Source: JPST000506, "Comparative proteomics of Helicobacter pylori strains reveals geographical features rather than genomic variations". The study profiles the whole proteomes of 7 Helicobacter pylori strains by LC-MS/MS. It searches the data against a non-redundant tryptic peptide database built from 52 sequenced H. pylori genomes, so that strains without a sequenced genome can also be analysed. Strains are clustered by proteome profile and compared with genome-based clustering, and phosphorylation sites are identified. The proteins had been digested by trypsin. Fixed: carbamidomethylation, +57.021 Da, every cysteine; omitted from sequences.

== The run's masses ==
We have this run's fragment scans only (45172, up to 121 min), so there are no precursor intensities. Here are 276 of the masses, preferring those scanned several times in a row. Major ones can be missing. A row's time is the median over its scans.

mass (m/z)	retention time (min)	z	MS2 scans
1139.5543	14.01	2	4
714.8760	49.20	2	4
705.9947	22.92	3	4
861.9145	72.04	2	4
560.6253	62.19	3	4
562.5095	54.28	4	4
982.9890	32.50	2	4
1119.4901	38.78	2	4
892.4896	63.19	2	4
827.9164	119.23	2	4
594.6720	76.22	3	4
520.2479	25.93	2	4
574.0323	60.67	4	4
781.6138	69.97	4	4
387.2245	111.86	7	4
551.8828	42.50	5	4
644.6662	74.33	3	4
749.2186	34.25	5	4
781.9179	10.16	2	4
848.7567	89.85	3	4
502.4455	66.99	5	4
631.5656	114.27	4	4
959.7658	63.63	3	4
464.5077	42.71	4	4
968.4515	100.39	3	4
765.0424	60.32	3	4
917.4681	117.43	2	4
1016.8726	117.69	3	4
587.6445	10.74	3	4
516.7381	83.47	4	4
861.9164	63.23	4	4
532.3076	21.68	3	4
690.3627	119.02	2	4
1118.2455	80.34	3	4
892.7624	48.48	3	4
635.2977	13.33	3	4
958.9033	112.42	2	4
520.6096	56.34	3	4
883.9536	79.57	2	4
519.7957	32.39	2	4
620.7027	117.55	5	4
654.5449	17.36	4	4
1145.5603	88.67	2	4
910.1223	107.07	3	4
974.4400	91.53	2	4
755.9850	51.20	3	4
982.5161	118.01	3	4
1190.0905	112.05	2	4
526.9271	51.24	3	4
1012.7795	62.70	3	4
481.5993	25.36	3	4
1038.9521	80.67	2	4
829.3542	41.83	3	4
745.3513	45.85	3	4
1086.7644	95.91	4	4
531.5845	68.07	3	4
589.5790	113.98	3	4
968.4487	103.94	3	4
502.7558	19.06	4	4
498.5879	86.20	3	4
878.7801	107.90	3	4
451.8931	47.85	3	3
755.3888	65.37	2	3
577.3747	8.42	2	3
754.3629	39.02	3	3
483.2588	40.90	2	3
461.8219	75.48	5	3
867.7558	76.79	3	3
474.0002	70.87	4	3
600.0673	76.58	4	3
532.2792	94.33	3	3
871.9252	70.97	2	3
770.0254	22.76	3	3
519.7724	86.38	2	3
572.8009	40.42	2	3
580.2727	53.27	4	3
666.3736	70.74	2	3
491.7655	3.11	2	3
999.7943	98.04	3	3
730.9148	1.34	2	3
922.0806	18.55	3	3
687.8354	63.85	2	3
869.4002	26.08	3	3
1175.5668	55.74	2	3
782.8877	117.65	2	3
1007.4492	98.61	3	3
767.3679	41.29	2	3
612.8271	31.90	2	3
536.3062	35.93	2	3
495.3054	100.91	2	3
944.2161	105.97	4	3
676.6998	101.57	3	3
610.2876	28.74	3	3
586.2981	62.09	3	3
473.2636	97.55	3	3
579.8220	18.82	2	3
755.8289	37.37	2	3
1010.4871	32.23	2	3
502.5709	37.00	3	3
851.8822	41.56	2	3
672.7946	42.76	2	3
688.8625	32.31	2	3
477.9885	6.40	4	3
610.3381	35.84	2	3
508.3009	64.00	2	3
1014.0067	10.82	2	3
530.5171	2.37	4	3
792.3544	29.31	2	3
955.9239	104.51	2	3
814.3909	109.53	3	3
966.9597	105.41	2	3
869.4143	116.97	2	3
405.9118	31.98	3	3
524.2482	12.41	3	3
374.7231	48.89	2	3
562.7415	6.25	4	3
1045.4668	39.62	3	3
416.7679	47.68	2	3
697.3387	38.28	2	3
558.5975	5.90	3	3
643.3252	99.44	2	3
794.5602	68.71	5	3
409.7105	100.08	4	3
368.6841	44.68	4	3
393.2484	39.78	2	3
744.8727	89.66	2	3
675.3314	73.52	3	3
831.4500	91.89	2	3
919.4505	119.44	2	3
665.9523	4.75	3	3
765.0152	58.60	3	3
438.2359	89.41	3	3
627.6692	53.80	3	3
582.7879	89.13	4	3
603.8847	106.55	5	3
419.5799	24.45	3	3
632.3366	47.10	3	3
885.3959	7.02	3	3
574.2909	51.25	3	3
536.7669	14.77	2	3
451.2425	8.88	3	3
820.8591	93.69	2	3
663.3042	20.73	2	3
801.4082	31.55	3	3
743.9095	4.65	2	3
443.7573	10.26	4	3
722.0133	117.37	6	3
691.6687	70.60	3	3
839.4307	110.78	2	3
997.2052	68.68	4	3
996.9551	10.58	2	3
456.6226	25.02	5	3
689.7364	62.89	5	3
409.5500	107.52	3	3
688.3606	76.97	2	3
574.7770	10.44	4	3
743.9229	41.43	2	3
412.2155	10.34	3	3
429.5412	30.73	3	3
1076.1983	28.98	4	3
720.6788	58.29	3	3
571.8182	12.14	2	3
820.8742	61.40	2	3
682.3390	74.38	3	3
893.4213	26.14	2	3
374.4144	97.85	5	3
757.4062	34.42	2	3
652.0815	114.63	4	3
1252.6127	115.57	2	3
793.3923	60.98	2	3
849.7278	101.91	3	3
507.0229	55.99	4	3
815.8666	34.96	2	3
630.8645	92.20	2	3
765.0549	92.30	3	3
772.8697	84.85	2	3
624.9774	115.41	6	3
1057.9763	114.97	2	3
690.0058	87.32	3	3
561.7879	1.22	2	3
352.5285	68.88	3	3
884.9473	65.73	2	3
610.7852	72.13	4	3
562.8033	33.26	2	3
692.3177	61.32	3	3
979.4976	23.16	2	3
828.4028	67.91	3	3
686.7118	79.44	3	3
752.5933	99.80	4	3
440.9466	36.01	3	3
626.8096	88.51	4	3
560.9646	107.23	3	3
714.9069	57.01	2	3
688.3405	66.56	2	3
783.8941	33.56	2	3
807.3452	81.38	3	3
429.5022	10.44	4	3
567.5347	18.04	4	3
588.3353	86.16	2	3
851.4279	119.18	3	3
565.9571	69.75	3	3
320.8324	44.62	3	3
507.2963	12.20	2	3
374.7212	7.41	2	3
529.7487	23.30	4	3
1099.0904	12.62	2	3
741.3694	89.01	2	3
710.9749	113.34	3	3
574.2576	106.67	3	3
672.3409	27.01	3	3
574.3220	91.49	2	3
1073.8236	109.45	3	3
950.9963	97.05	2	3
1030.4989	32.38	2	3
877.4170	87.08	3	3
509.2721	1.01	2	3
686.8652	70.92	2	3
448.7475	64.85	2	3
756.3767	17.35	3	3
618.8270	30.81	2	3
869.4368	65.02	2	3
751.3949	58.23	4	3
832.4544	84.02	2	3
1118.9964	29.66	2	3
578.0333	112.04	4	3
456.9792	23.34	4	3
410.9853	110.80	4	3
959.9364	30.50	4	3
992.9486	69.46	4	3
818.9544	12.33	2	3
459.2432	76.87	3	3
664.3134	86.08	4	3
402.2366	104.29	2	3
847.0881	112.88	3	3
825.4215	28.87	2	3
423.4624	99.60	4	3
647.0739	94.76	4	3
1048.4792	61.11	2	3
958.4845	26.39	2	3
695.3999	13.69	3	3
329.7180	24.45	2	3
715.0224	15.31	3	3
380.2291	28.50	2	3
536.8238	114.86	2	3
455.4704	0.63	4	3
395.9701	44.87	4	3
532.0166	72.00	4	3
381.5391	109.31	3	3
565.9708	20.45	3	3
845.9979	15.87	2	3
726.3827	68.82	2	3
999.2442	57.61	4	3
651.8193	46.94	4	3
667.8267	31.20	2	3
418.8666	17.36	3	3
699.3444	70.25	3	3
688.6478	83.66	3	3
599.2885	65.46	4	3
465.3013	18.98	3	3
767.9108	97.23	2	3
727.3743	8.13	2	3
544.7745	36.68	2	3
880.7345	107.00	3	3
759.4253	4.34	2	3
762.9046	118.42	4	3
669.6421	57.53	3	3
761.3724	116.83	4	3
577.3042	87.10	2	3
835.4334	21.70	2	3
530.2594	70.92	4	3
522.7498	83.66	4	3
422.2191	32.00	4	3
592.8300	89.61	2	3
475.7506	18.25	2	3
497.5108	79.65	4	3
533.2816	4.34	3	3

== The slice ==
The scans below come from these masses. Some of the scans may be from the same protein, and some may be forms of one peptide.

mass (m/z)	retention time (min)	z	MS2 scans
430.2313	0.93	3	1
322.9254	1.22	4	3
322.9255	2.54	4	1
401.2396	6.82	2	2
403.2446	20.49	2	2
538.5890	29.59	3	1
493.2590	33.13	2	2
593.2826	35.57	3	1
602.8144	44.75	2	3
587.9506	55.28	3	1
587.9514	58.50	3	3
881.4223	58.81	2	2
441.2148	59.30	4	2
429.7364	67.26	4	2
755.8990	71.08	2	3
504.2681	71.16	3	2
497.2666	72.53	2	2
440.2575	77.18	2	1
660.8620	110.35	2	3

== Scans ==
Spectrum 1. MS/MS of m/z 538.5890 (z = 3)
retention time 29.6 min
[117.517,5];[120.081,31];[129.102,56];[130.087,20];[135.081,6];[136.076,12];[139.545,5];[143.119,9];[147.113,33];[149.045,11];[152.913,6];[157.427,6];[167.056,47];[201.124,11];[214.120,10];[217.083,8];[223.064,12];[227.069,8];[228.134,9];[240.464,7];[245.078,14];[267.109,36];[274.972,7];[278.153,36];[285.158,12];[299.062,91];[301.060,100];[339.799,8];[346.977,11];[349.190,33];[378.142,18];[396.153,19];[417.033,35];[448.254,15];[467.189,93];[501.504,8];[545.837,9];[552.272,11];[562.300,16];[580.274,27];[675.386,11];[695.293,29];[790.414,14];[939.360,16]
Peptide candidates:
1) HEEALDEDLNVAMK [0.99]
Matched peaks:
mz,ion
129.102,y1-H2O
130.087,y1-NH3
147.113,y1
214.120,int. NV
217.083,int. DE-CO
228.134,int. LN
245.078,int. DE
267.109,b2
278.153,y2
285.158,int. NVA
349.190,y3
378.142,b3-H2O
396.153,b3
448.254,y4
467.189,b4
562.300,y5
580.274,b5
675.386,y6
695.293,b6
790.414,y7
939.360,b8

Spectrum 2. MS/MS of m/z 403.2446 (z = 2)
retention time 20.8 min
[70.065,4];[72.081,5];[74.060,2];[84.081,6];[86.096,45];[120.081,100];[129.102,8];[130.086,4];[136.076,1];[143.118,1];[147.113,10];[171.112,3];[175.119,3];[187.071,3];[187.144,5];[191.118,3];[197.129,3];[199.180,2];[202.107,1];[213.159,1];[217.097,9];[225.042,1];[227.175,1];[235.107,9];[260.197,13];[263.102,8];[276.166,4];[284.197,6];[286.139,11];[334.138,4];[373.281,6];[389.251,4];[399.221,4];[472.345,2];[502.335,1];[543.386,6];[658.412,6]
Peptide candidates:
1) FDAVILK [0.99]
Matched peaks:
mz,ion
72.081,Imm-V
84.081,Imm-K-NH3
86.096,Imm-L/I
120.081,Imm-F
129.102,y1-H2O
130.086,y1-NH3
143.118,int. AV-CO
147.113,y1
171.112,int. AV
187.071,int. DA
199.180,int. IL-CO
213.159,int. VI
227.175,int. IL
235.107,a2
260.197,y2
263.102,b2
284.197,int. AVI
286.139,int. DAV
334.138,b3
373.281,y3
399.221,int. DAVI
472.345,y4
543.386,y5
658.412,y6

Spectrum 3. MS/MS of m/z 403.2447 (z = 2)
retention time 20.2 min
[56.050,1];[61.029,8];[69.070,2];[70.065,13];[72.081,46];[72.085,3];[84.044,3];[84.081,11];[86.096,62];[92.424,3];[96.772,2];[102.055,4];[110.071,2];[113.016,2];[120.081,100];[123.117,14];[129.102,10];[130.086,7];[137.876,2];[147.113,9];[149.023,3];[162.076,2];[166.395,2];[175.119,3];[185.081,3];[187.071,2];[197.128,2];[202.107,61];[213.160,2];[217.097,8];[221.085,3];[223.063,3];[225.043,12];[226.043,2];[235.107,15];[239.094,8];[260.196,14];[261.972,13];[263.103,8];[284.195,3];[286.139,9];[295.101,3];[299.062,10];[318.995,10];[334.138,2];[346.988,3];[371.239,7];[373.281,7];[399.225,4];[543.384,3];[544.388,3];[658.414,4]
The same precursor as scan 2. Recurring here: scan 2's b2, b3, y1, y2, y3, y5 and y6.
Peptide candidates:
1) FDAVILK [0.98]
Matched peaks:
mz,ion
72.081,Imm-V
84.081,Imm-K-NH3
86.096,Imm-L/I
120.081,Imm-F
129.102,y1-H2O
130.086,y1-NH3
147.113,y1
187.071,int. DA
213.160,int. VI
235.107,a2
260.196,y2
263.103,b2
284.195,int. AVI
286.139,int. DAV
334.138,b3
373.281,y3
399.225,int. DAVI
543.384,y5
658.414,y6

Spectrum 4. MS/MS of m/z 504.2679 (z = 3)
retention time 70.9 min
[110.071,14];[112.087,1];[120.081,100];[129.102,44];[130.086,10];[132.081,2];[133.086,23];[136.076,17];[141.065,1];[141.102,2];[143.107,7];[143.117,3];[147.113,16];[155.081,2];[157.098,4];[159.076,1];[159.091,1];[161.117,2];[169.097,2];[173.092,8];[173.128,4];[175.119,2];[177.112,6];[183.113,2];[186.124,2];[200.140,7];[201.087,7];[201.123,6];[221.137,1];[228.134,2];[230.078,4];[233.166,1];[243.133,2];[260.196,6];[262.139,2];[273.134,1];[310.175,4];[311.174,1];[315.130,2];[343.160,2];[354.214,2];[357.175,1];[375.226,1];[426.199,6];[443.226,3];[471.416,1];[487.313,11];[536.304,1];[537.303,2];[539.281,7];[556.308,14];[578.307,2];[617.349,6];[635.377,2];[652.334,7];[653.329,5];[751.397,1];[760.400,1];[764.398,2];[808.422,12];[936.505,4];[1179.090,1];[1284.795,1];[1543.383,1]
Peptide candidates:
1) KAENLFGVDNLYK [0.99]
Matched peaks:
mz,ion
120.081,Imm-F
129.102,y1-H2O
130.086,y1-NH3
136.076,Imm-Y
147.113,y1
157.098,int. GV
173.092,int. AE-CO
183.113,b2-NH3
200.140,b2
201.087,int. AE
228.134,int. NL
230.078,int. DN
310.175,y2
311.174,b3-H2O
315.130,int. AEN
343.160,int. DNL
357.175,int. ENL
426.199,b4-NH3
443.226,b4
537.303,y4
539.281,b5-NH3
556.308,b5
652.334,y5
751.397,y6
760.400,b7
808.422,y7

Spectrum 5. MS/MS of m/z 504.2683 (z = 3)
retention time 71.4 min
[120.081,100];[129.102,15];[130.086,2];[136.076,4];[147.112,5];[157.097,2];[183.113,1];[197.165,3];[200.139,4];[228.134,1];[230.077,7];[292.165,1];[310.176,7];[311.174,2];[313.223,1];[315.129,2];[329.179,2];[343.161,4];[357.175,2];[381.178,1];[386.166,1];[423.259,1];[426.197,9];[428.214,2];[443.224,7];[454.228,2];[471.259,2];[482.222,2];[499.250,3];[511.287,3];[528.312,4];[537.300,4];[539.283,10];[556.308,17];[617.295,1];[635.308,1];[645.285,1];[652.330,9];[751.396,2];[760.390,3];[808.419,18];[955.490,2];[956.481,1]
Same precursor as scan 4. Shared peaks include that scan's b5, b7, y1, y2, y4, y5, y6 and y7.
Peptide candidates:
1) KAENLFGVDNLYK [0.99]
Matched peaks:
mz,ion
120.081,Imm-F
129.102,y1-H2O
130.086,y1-NH3
136.076,Imm-Y
147.112,y1
157.097,int. GV
183.113,b2-NH3
200.139,b2
228.134,int. NL
230.077,int. DN
292.165,y2-H2O
310.176,y2
311.174,b3-H2O
315.129,int. AEN
329.179,b3
343.161,int. DNL
357.175,int. ENL
386.166,int. GVDN
423.259,y3
426.197,b4-NH3
428.214,int. AENL
443.224,b4
528.312,a5
537.300,y4
539.283,b5-NH3
556.308,b5
635.308,y5-NH3
652.330,y5
751.396,y6
760.390,b7
808.419,y7
955.490,y8
956.481,b9-H2O

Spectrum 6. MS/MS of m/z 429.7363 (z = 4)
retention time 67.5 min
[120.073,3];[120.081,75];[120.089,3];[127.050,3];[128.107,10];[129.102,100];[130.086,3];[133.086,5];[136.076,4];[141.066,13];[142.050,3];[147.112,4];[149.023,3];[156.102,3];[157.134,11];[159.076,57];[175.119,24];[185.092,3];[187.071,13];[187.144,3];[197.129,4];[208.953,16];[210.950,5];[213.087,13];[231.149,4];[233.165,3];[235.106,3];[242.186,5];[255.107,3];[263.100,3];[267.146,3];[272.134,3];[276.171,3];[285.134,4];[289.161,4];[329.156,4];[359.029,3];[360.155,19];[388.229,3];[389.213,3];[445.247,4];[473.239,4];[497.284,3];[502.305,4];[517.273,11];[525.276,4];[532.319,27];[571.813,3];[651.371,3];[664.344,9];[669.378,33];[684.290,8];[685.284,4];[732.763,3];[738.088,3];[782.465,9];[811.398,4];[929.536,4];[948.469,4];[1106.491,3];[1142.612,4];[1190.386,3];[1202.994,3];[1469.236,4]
Peptide candidates:
1) DAIKFPDFIHTQKR [0.90]
Matched peaks:
mz,ion
120.081,Imm-F
159.076,a2
175.119,y1
185.092,int. PD-CO
187.071,b2
213.087,int. PD
242.186,int. IK
276.171,int. KF
360.155,int. FPD
473.239,int. PDFI
532.319,y4
651.371,y5-H2O
669.378,y5
782.465,y6
929.536,y7

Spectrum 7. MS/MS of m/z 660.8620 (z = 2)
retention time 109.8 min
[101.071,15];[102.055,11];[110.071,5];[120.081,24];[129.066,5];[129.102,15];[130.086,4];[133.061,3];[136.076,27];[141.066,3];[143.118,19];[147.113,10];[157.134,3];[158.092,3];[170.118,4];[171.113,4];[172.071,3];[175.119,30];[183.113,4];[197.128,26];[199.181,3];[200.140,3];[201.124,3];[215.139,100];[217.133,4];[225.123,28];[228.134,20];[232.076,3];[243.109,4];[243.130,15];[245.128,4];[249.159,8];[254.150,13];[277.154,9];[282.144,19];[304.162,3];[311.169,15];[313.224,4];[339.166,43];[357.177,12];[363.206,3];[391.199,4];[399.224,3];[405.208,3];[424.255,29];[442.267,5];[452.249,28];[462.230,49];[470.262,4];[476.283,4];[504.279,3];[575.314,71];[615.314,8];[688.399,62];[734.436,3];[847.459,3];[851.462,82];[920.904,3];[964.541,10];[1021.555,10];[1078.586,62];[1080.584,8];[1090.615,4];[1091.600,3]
Peptide candidates:
1) ELGGLYIIGTER [0.99]
Matched peaks:
mz,ion
102.055,a1
136.076,Imm-Y
143.118,int. LG-CO
158.092,y1-NH3
171.113,int. LG
175.119,y1
215.139,a2
225.123,b2-H2O
228.134,int. LGG
243.130,b2
249.159,int. LY-CO
277.154,int. LY
282.144,b3-H2O
304.162,y2
339.166,b4-H2O
357.177,b4
391.199,int. GGLY
405.208,y3
442.267,a5
452.249,b5-H2O
462.230,y4
470.262,b5
575.314,y5
615.314,b6-H2O
688.399,y6
851.462,y7
964.541,y8
1021.555,y9
1078.586,y10

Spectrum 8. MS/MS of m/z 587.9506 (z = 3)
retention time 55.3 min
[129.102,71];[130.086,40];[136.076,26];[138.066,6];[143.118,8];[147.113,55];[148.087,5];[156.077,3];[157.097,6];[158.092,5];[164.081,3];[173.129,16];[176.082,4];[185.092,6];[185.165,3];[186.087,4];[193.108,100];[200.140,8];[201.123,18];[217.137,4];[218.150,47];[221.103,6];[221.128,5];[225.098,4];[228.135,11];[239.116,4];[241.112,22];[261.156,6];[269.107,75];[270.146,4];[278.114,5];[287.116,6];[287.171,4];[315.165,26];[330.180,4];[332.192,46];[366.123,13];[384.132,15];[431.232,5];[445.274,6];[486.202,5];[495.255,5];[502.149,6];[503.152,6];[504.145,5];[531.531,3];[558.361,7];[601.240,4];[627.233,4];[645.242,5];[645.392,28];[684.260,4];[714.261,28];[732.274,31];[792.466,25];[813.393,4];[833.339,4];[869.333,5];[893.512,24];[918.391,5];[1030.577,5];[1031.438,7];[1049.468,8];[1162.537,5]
Peptide candidates:
1) HMDGFGSHTFSLINAK [0.99]
Matched peaks:
mz,ion
129.102,y1-H2O
130.086,y1-NH3
147.113,y1
158.092,int. NA-CO
186.087,int. NA
200.140,y2-H2O
201.123,y2-NH3
218.150,y2
221.103,int. HT-H2O
225.098,int. SH
228.135,int. IN
239.116,int. HT
241.112,a2
269.107,b2
315.165,y3-NH3
332.192,y3
366.123,b3-H2O
384.132,b3
445.274,y4
558.361,y5
627.233,b6-H2O
645.242,b6
645.392,y6
714.261,b7-H2O
732.274,b7
792.466,y7
869.333,b8
893.512,y8
1030.577,y9

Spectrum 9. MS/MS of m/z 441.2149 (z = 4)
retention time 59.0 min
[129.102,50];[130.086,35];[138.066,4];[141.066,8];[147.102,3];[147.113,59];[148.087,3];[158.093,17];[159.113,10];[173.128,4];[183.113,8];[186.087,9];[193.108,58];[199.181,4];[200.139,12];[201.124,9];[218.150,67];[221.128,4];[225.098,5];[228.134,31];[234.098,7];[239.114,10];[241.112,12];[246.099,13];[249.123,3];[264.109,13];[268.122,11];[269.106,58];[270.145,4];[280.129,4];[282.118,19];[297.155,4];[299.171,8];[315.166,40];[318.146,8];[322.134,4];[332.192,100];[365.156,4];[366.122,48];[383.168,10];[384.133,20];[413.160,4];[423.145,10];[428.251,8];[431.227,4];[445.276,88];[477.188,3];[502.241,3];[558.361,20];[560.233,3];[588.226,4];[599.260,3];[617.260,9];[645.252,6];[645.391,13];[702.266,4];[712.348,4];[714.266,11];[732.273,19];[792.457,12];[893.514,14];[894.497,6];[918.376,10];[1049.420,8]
The same neutral mass as scan 8, at another charge, but 4 min later. The peaks in common include scan 8's y1, y2, y3, y4, y5, y6, y7 and y8.
Peptide candidates:
1) HMDGFGSHTFSLINAK [0.99]
Matched peaks:
mz,ion
129.102,y1-H2O
130.086,y1-NH3
147.113,y1
158.093,int. NA-CO
186.087,int. NA
200.139,y2-H2O
201.124,y2-NH3
218.150,y2
221.128,int. TF-CO
225.098,int. SH
228.134,int. IN
239.114,int. HT
241.112,a2
249.123,int. TF
264.109,int. GSH-H2O
269.106,b2
282.118,int. GSH
299.171,int. INA
315.166,y3-NH3
332.192,y3
366.122,b3-H2O
383.168,int. GSHT
384.133,b3
423.145,b4-H2O
428.251,y4-NH3
445.276,y4
558.361,y5
588.226,b5
645.391,y6
714.266,b7-H2O
732.273,b7
792.457,y7
893.514,y8

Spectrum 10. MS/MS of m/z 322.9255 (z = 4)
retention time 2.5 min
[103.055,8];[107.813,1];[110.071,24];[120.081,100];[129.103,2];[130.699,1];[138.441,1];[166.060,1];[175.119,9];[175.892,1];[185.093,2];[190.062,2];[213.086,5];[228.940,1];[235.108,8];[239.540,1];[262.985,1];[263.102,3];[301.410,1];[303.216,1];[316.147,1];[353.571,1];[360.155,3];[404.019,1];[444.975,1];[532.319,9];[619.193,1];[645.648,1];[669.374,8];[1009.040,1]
Compared with scan 6, this peptide measures about 427.24 Da lighter. The peaks in common include scan 6's y1, y4 and y5.
Peptide candidates:
1) FPDFIHTQKR [0.99]
Matched peaks:
mz,ion
110.071,Imm-H
120.081,Imm-F
175.119,y1
185.093,int. PD-CO
213.086,int. PD
235.108,int. DF-CO
263.102,int. DF
303.216,y2
360.155,b3
532.319,y4
669.374,y5

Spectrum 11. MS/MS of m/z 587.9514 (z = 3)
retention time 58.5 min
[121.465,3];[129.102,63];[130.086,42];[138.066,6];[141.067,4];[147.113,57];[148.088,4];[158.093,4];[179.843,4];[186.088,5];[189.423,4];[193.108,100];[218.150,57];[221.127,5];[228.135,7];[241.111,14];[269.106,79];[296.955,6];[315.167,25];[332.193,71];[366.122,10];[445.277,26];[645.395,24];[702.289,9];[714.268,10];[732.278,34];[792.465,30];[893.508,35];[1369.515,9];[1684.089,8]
The same neutral mass as scan 9, in a different charge state. The peaks in common include that scan's b7, y1, y2, y3, y4, y6, y7 and y8.
Peptide candidates:
1) HMDGFGSHTFSLINAK [0.99]
Matched peaks:
mz,ion
129.102,y1-H2O
130.086,y1-NH3
147.113,y1
158.093,int. NA-CO
186.088,int. NA
218.150,y2
228.135,int. IN
241.111,a2
269.106,b2
315.167,y3-NH3
332.193,y3
366.122,b3-H2O
445.277,y4
645.395,y6
714.268,b7-H2O
732.278,b7
792.465,y7
893.508,y8

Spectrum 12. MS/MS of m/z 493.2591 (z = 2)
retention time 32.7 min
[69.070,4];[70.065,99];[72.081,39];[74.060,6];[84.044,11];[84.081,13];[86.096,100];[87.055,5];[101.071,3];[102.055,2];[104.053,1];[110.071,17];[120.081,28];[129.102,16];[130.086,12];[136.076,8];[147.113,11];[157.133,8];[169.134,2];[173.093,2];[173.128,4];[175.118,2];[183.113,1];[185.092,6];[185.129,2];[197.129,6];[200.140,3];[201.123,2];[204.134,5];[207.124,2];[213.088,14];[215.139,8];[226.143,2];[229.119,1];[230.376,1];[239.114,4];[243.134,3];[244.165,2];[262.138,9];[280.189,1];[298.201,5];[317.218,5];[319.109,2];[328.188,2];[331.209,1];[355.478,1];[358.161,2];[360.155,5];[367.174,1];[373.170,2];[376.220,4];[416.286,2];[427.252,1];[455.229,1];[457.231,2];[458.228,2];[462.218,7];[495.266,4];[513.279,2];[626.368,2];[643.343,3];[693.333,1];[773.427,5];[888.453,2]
Peptide candidates:
1) PDFIHTQK [0.99]
Matched peaks:
mz,ion
70.065,Imm-P
74.060,Imm-T
84.044,Imm-Q-NH3
84.081,Imm-K-NH3
86.096,Imm-L/I
101.071,Imm-Q
110.071,Imm-H
120.081,Imm-F
129.102,y1-H2O
130.086,y1-NH3
147.113,y1
185.092,a2
213.088,b2
239.114,int. HT
360.155,b3
367.174,int. HTQ
376.220,y3
455.229,b4-H2O
495.266,y4-H2O
513.279,y4
626.368,y5
693.333,b6-H2O
773.427,y6
888.453,y7

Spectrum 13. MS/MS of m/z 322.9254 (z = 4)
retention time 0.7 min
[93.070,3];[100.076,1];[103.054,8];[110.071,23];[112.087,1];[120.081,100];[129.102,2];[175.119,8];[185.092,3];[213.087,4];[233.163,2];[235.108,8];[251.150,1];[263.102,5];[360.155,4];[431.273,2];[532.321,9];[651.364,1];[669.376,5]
Same precursor as scan 10, but 2 min earlier. The peaks in common include that scan's b3, y1, y4 and y5.
Peptide candidates:
1) FPDFIHTQKR [0.99]
Matched peaks:
mz,ion
110.071,Imm-H
112.087,Imm-R-NH3
120.081,Imm-F
175.119,y1
185.092,int. PD-CO
213.087,int. PD
235.108,int. DF-CO
251.150,int. IH
263.102,int. DF
360.155,b3
431.273,y3
532.321,y4
651.364,y5-H2O
669.376,y5

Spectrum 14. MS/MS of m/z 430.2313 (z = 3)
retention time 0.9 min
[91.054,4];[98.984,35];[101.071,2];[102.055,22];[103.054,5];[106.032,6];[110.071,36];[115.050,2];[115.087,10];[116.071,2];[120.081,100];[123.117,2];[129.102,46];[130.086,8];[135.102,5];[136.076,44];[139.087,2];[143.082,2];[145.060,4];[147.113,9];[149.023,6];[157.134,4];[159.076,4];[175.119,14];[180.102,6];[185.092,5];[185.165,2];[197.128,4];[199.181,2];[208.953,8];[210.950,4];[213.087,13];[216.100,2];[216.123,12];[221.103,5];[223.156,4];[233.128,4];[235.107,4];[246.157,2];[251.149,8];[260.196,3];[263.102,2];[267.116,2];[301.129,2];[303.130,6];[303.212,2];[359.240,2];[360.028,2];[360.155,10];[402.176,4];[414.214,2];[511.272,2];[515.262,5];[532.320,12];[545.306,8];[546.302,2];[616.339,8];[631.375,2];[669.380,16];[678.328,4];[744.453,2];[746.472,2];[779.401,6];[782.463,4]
Same neutral mass as scan 13, at another charge and at about the same time. The peaks in common include scan 13's b3, y1, y4 and y5.
Peptide candidates:
1) FPDFIHTQKR [0.98]
Matched peaks:
mz,ion
101.071,Imm-Q
110.071,Imm-H
120.081,Imm-F
175.119,y1
303.212,y2
360.155,b3
532.320,y4
669.380,y5
782.463,y6

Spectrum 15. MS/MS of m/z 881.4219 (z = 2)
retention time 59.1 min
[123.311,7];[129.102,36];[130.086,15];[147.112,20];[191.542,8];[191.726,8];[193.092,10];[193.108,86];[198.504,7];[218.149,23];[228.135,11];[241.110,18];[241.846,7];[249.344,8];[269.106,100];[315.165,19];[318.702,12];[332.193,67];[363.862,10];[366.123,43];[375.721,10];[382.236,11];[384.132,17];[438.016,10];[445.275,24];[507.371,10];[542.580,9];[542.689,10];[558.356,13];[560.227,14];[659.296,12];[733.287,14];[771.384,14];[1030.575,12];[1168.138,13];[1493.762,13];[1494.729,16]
The same neutral mass as scan 8, at another charge, but 4 min later. The peaks in common include that scan's b2, b3, y1, y2, y3, y4, y5 and y9.
Peptide candidates:
1) HMDGFGSHTFSLINAK [0.99]
Matched peaks:
mz,ion
129.102,y1-H2O
130.086,y1-NH3
147.112,y1
218.149,y2
228.135,int. IN
241.110,a2
269.106,b2
315.165,y3-NH3
332.193,y3
366.123,b3-H2O
384.132,b3
445.275,y4
558.356,y5
659.296,b12(2+)
1030.575,y9

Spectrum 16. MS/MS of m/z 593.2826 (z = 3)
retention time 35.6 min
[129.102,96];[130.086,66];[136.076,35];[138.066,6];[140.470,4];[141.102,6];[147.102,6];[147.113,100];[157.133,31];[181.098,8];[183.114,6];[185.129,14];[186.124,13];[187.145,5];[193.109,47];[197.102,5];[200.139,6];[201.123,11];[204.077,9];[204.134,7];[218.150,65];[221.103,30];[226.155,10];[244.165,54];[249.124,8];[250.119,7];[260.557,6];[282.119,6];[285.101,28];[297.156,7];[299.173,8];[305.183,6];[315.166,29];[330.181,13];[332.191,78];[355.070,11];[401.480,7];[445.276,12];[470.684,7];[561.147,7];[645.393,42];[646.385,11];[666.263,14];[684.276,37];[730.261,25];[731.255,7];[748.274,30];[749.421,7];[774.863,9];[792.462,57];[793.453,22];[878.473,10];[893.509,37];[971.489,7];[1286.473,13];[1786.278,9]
Relative to scan 11, the neutral mass is about 15.99 Da heavier. The peaks in common include scan 11's y1, y2, y3, y4, y6, y7 and y8. Moved by the same mass: that scan's b2 to 285.101, b7 to 748.274.
Peptide candidates:
1) HM(+15.99)DGFGSHTFSLINAK [0.99]
Matched peaks:
mz,ion
129.102,y1-H2O
130.086,y1-NH3
147.113,y1
200.139,y2-H2O
201.123,y2-NH3
218.150,y2
221.103,b2-CH4SO
249.124,int. TF
282.119,int. GSH
285.101,b2
299.173,int. INA
315.166,y3-NH3
332.191,y3
445.276,y4
645.393,y6
684.276,b7-CH4SO
730.261,b7-H2O
748.274,b7
792.462,y7
893.509,y8

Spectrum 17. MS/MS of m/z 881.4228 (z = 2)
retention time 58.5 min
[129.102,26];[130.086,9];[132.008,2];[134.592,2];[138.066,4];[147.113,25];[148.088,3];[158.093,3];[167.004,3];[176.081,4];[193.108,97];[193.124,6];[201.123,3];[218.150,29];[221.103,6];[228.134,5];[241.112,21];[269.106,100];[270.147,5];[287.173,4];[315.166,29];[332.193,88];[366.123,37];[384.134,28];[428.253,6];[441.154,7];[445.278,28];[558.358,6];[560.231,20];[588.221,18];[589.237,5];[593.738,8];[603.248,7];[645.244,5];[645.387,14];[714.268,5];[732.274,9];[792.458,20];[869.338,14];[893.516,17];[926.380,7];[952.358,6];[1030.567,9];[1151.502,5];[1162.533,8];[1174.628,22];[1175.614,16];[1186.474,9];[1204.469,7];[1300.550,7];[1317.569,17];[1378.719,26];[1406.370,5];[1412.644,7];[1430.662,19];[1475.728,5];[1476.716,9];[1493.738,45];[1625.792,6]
Same neutral mass as scan 9, in a different charge state and at about the same time. Shared peaks include scan 9's y1, y2, y3, y4, y5, y6, y7 and y8.
Peptide candidates:
1) HMDGFGSHTFSLINAK [0.99]
Matched peaks:
mz,ion
129.102,y1-H2O
130.086,y1-NH3
147.113,y1
201.123,y2-NH3
218.150,y2
228.134,int. IN
241.112,a2
269.106,b2
315.166,y3-NH3
332.193,y3
366.123,b3-H2O
384.134,b3
428.253,y4-NH3
441.154,b4
445.278,y4
558.358,y5
560.231,a5
588.221,b5
593.738,b11-H2O(2+)
645.244,b6
645.387,y6
714.268,b7-H2O
732.274,b7
792.458,y7
869.338,b8
893.516,y8
952.358,b9-H2O
1030.567,y9
1174.628,y11
1186.474,b11-H2O
1204.469,b11
1317.569,b12
1378.719,y13
1412.644,b13-H2O
1430.662,b13
1475.728,y14-H2O
1476.716,y14-NH3
1493.738,y14

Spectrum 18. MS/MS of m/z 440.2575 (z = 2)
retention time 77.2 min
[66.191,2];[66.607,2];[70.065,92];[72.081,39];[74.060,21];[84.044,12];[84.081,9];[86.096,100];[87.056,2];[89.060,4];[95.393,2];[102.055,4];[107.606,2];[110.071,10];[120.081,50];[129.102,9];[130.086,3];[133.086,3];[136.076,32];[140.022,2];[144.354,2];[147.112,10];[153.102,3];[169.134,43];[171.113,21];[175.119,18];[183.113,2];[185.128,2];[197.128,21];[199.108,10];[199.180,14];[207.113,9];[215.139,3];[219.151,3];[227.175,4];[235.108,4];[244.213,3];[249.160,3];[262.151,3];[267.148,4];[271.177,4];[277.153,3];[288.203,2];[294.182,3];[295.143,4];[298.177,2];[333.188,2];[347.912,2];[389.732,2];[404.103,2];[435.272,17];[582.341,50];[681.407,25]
Peptide candidates:
1) TPVFFIR [0.99]
Matched peaks:
mz,ion
70.065,Imm-P
72.081,Imm-V
74.060,a1
86.096,Imm-L/I
120.081,Imm-F
169.134,int. PV-CO
171.113,a2
175.119,y1
197.128,int. PV
199.108,b2
267.148,int. FF-CO
271.177,y2-NH3
288.203,y2
295.143,int. FF
298.177,b3
389.732,y6(2+)
435.272,y3
582.341,y4
681.407,y5

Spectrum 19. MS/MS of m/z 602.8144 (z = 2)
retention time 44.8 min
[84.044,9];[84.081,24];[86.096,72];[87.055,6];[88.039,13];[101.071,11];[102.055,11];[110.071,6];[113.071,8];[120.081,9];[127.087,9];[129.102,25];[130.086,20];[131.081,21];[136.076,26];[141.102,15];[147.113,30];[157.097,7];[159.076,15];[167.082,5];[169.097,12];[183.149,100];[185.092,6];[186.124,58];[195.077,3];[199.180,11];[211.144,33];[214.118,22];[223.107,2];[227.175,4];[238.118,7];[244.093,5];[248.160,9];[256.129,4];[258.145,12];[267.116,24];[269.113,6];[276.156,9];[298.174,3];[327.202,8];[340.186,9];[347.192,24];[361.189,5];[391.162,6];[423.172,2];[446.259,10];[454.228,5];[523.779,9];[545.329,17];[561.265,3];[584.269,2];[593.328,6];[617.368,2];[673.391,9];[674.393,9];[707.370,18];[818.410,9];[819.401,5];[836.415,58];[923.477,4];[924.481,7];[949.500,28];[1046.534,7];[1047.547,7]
Peptide candidates:
1) ASPIENFVAEK [0.99]
Matched peaks:
mz,ion
84.044,Imm-E-H2O
84.081,Imm-K-NH3
86.096,Imm-L/I
87.055,Imm-N
102.055,Imm-E
120.081,Imm-F
129.102,y1-H2O
130.086,y1-NH3
131.081,a2
147.113,y1
159.076,b2
238.118,b3-H2O
256.129,b3
258.145,y2-H2O
276.156,y2
298.174,int. SPI
340.186,int. PIE
347.192,y3
361.189,int. NFV
391.162,int. ENF
446.259,y4
454.228,int. PIEN
523.779,y9(2+)
593.328,y5
707.370,y6
818.410,y7-H2O
836.415,y7
949.500,y8

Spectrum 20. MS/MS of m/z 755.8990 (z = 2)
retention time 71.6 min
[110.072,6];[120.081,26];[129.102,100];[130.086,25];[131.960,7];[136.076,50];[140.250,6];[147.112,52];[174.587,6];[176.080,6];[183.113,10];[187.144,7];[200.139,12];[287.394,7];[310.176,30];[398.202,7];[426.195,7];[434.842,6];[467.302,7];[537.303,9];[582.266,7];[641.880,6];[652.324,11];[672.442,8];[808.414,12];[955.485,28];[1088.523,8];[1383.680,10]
The same neutral mass as scan 5, at another charge and at about the same time. The peaks in common include that scan's b2, y1, y2, y4, y5, y7 and y8.
Peptide candidates:
1) KAENLFGVDNLYK [0.99]
Matched peaks:
mz,ion
120.081,Imm-F
129.102,y1-H2O
130.086,y1-NH3
136.076,Imm-Y
147.112,y1
183.113,b2-NH3
200.139,b2
310.176,y2
426.195,b4-NH3
537.303,y4
652.324,y5
808.414,y7
955.485,y8
1088.523,b10

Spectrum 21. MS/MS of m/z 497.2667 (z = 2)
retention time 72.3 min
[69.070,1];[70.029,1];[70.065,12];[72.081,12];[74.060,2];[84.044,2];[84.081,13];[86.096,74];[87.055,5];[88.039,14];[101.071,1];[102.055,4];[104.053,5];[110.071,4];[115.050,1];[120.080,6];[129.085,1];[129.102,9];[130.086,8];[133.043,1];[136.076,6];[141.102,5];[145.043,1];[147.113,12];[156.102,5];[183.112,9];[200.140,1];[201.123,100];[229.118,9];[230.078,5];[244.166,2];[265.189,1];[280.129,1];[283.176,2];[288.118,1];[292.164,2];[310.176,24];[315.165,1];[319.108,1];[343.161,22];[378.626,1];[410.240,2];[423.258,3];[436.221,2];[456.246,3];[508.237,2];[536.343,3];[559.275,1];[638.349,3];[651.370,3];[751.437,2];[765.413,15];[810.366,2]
Peptide candidates:
1) DLNDLIYK [0.99]
Matched peaks:
mz,ion
84.081,Imm-K-NH3
86.096,Imm-L/I
87.055,Imm-N
88.039,a1
129.102,y1-H2O
130.086,y1-NH3
136.076,Imm-Y
147.113,y1
201.123,a2
229.118,b2
230.078,int. ND
292.164,y2-H2O
310.176,y2
315.165,a3
343.161,b3
423.258,y3
456.246,int. LNDL
536.343,y4
651.370,y5
765.413,y6

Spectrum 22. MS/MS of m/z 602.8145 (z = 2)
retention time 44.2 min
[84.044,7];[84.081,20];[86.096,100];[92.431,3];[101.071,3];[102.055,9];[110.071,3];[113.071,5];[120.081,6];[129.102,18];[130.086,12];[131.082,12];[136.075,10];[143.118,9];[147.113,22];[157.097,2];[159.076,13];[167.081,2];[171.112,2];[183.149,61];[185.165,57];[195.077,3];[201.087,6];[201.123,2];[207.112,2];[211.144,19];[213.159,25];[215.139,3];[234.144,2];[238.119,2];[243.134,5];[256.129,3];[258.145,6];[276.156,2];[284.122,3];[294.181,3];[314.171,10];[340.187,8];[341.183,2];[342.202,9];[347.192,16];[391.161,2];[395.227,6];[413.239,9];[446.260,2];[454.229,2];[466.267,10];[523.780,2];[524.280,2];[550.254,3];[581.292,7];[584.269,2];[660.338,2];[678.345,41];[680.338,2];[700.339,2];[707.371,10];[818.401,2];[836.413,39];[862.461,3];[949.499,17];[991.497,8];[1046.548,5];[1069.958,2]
Same precursor as scan 19. The peaks in common include that scan's y1, y2, y3, y4, y6, y7, y8 and y9(2+).
Peptide candidates:
1) ASPIENFVAEK [0.99]
Matched peaks:
mz,ion
84.044,Imm-E-H2O
84.081,Imm-K-NH3
86.096,Imm-L/I
102.055,Imm-E
120.081,Imm-F
129.102,y1-H2O
130.086,y1-NH3
131.082,a2
147.113,y1
159.076,b2
238.119,b3-H2O
256.129,b3
258.145,y2-H2O
276.156,y2
340.187,int. PIE
347.192,y3
391.161,int. ENF
446.260,y4
454.229,int. PIEN
523.780,y9(2+)
524.280,y9(2+)+i
707.371,y6
818.401,y7-H2O
836.413,y7
949.499,y8
1046.548,y9

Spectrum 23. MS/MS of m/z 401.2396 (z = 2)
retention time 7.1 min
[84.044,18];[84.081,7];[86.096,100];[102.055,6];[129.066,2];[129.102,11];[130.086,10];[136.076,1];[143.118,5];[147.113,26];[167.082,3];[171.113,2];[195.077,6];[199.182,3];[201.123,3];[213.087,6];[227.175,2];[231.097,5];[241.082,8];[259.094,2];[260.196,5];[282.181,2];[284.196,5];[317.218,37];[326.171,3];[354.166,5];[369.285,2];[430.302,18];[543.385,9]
Peptide candidates:
1) EELLGLK [0.95]
2) EELLGIK [0.05]
Matched peaks, assuming the first:
mz,ion
84.044,Imm-E-H2O
84.081,Imm-K-NH3
86.096,Imm-L/I
102.055,a1
129.102,y1-H2O
130.086,y1-NH3
143.118,int. LG-CO
147.113,y1
171.113,int. LG
199.182,int. LL-CO
227.175,int. LL
231.097,a2
241.082,b2-H2O
259.094,b2
260.196,y2
284.196,int. LLG
317.218,y3
354.166,b3-H2O
430.302,y4
543.385,y5

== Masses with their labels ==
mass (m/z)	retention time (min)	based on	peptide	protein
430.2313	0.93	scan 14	FPDFIHTQKR	katA
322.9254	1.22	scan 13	FPDFIHTQKR	katA
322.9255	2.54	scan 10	FPDFIHTQKR	katA
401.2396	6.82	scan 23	EELLGLK	secA
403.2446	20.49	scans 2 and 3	FDAVILK	secA
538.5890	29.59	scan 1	HEEALDEDLNVAMK	secA
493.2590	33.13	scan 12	PDFIHTQK	katA
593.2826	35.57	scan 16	HM(+15.99)DGFGSHTFSLINAK	katA
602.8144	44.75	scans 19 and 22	ASPIENFVAEK	secA
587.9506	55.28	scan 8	HMDGFGSHTFSLINAK	katA
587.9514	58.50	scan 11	HMDGFGSHTFSLINAK	katA
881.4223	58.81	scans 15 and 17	HMDGFGSHTFSLINAK	katA
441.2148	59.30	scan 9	HMDGFGSHTFSLINAK	katA
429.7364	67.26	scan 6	DAIKFPDFIHTQKR	katA
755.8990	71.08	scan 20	KAENLFGVDNLYK	secA
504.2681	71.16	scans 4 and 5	KAENLFGVDNLYK	secA
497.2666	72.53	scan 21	DLNDLIYK	secA
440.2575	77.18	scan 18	TPVFFIR	katA
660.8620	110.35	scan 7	ELGGLYIIGTER	secA

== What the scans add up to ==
- Scans 1, 2, 3, 4, 5, 7, 19, 20, 21, 22 and 23: 7 peptides of Protein translocase subunit SecA (secA, O25475). These scans cover residues 277-289, 411-418, 424-430, 510-521, 663-669, 688-698 and 816-829 of its 865 residues.
- Scans 6, 8, 9, 10, 11, 12, 13, 14, 15, 16, 17 and 18: 5 peptides of Catalase (katA, P77872). These scans cover residues 131-151 and 192-207 of its 505 residues.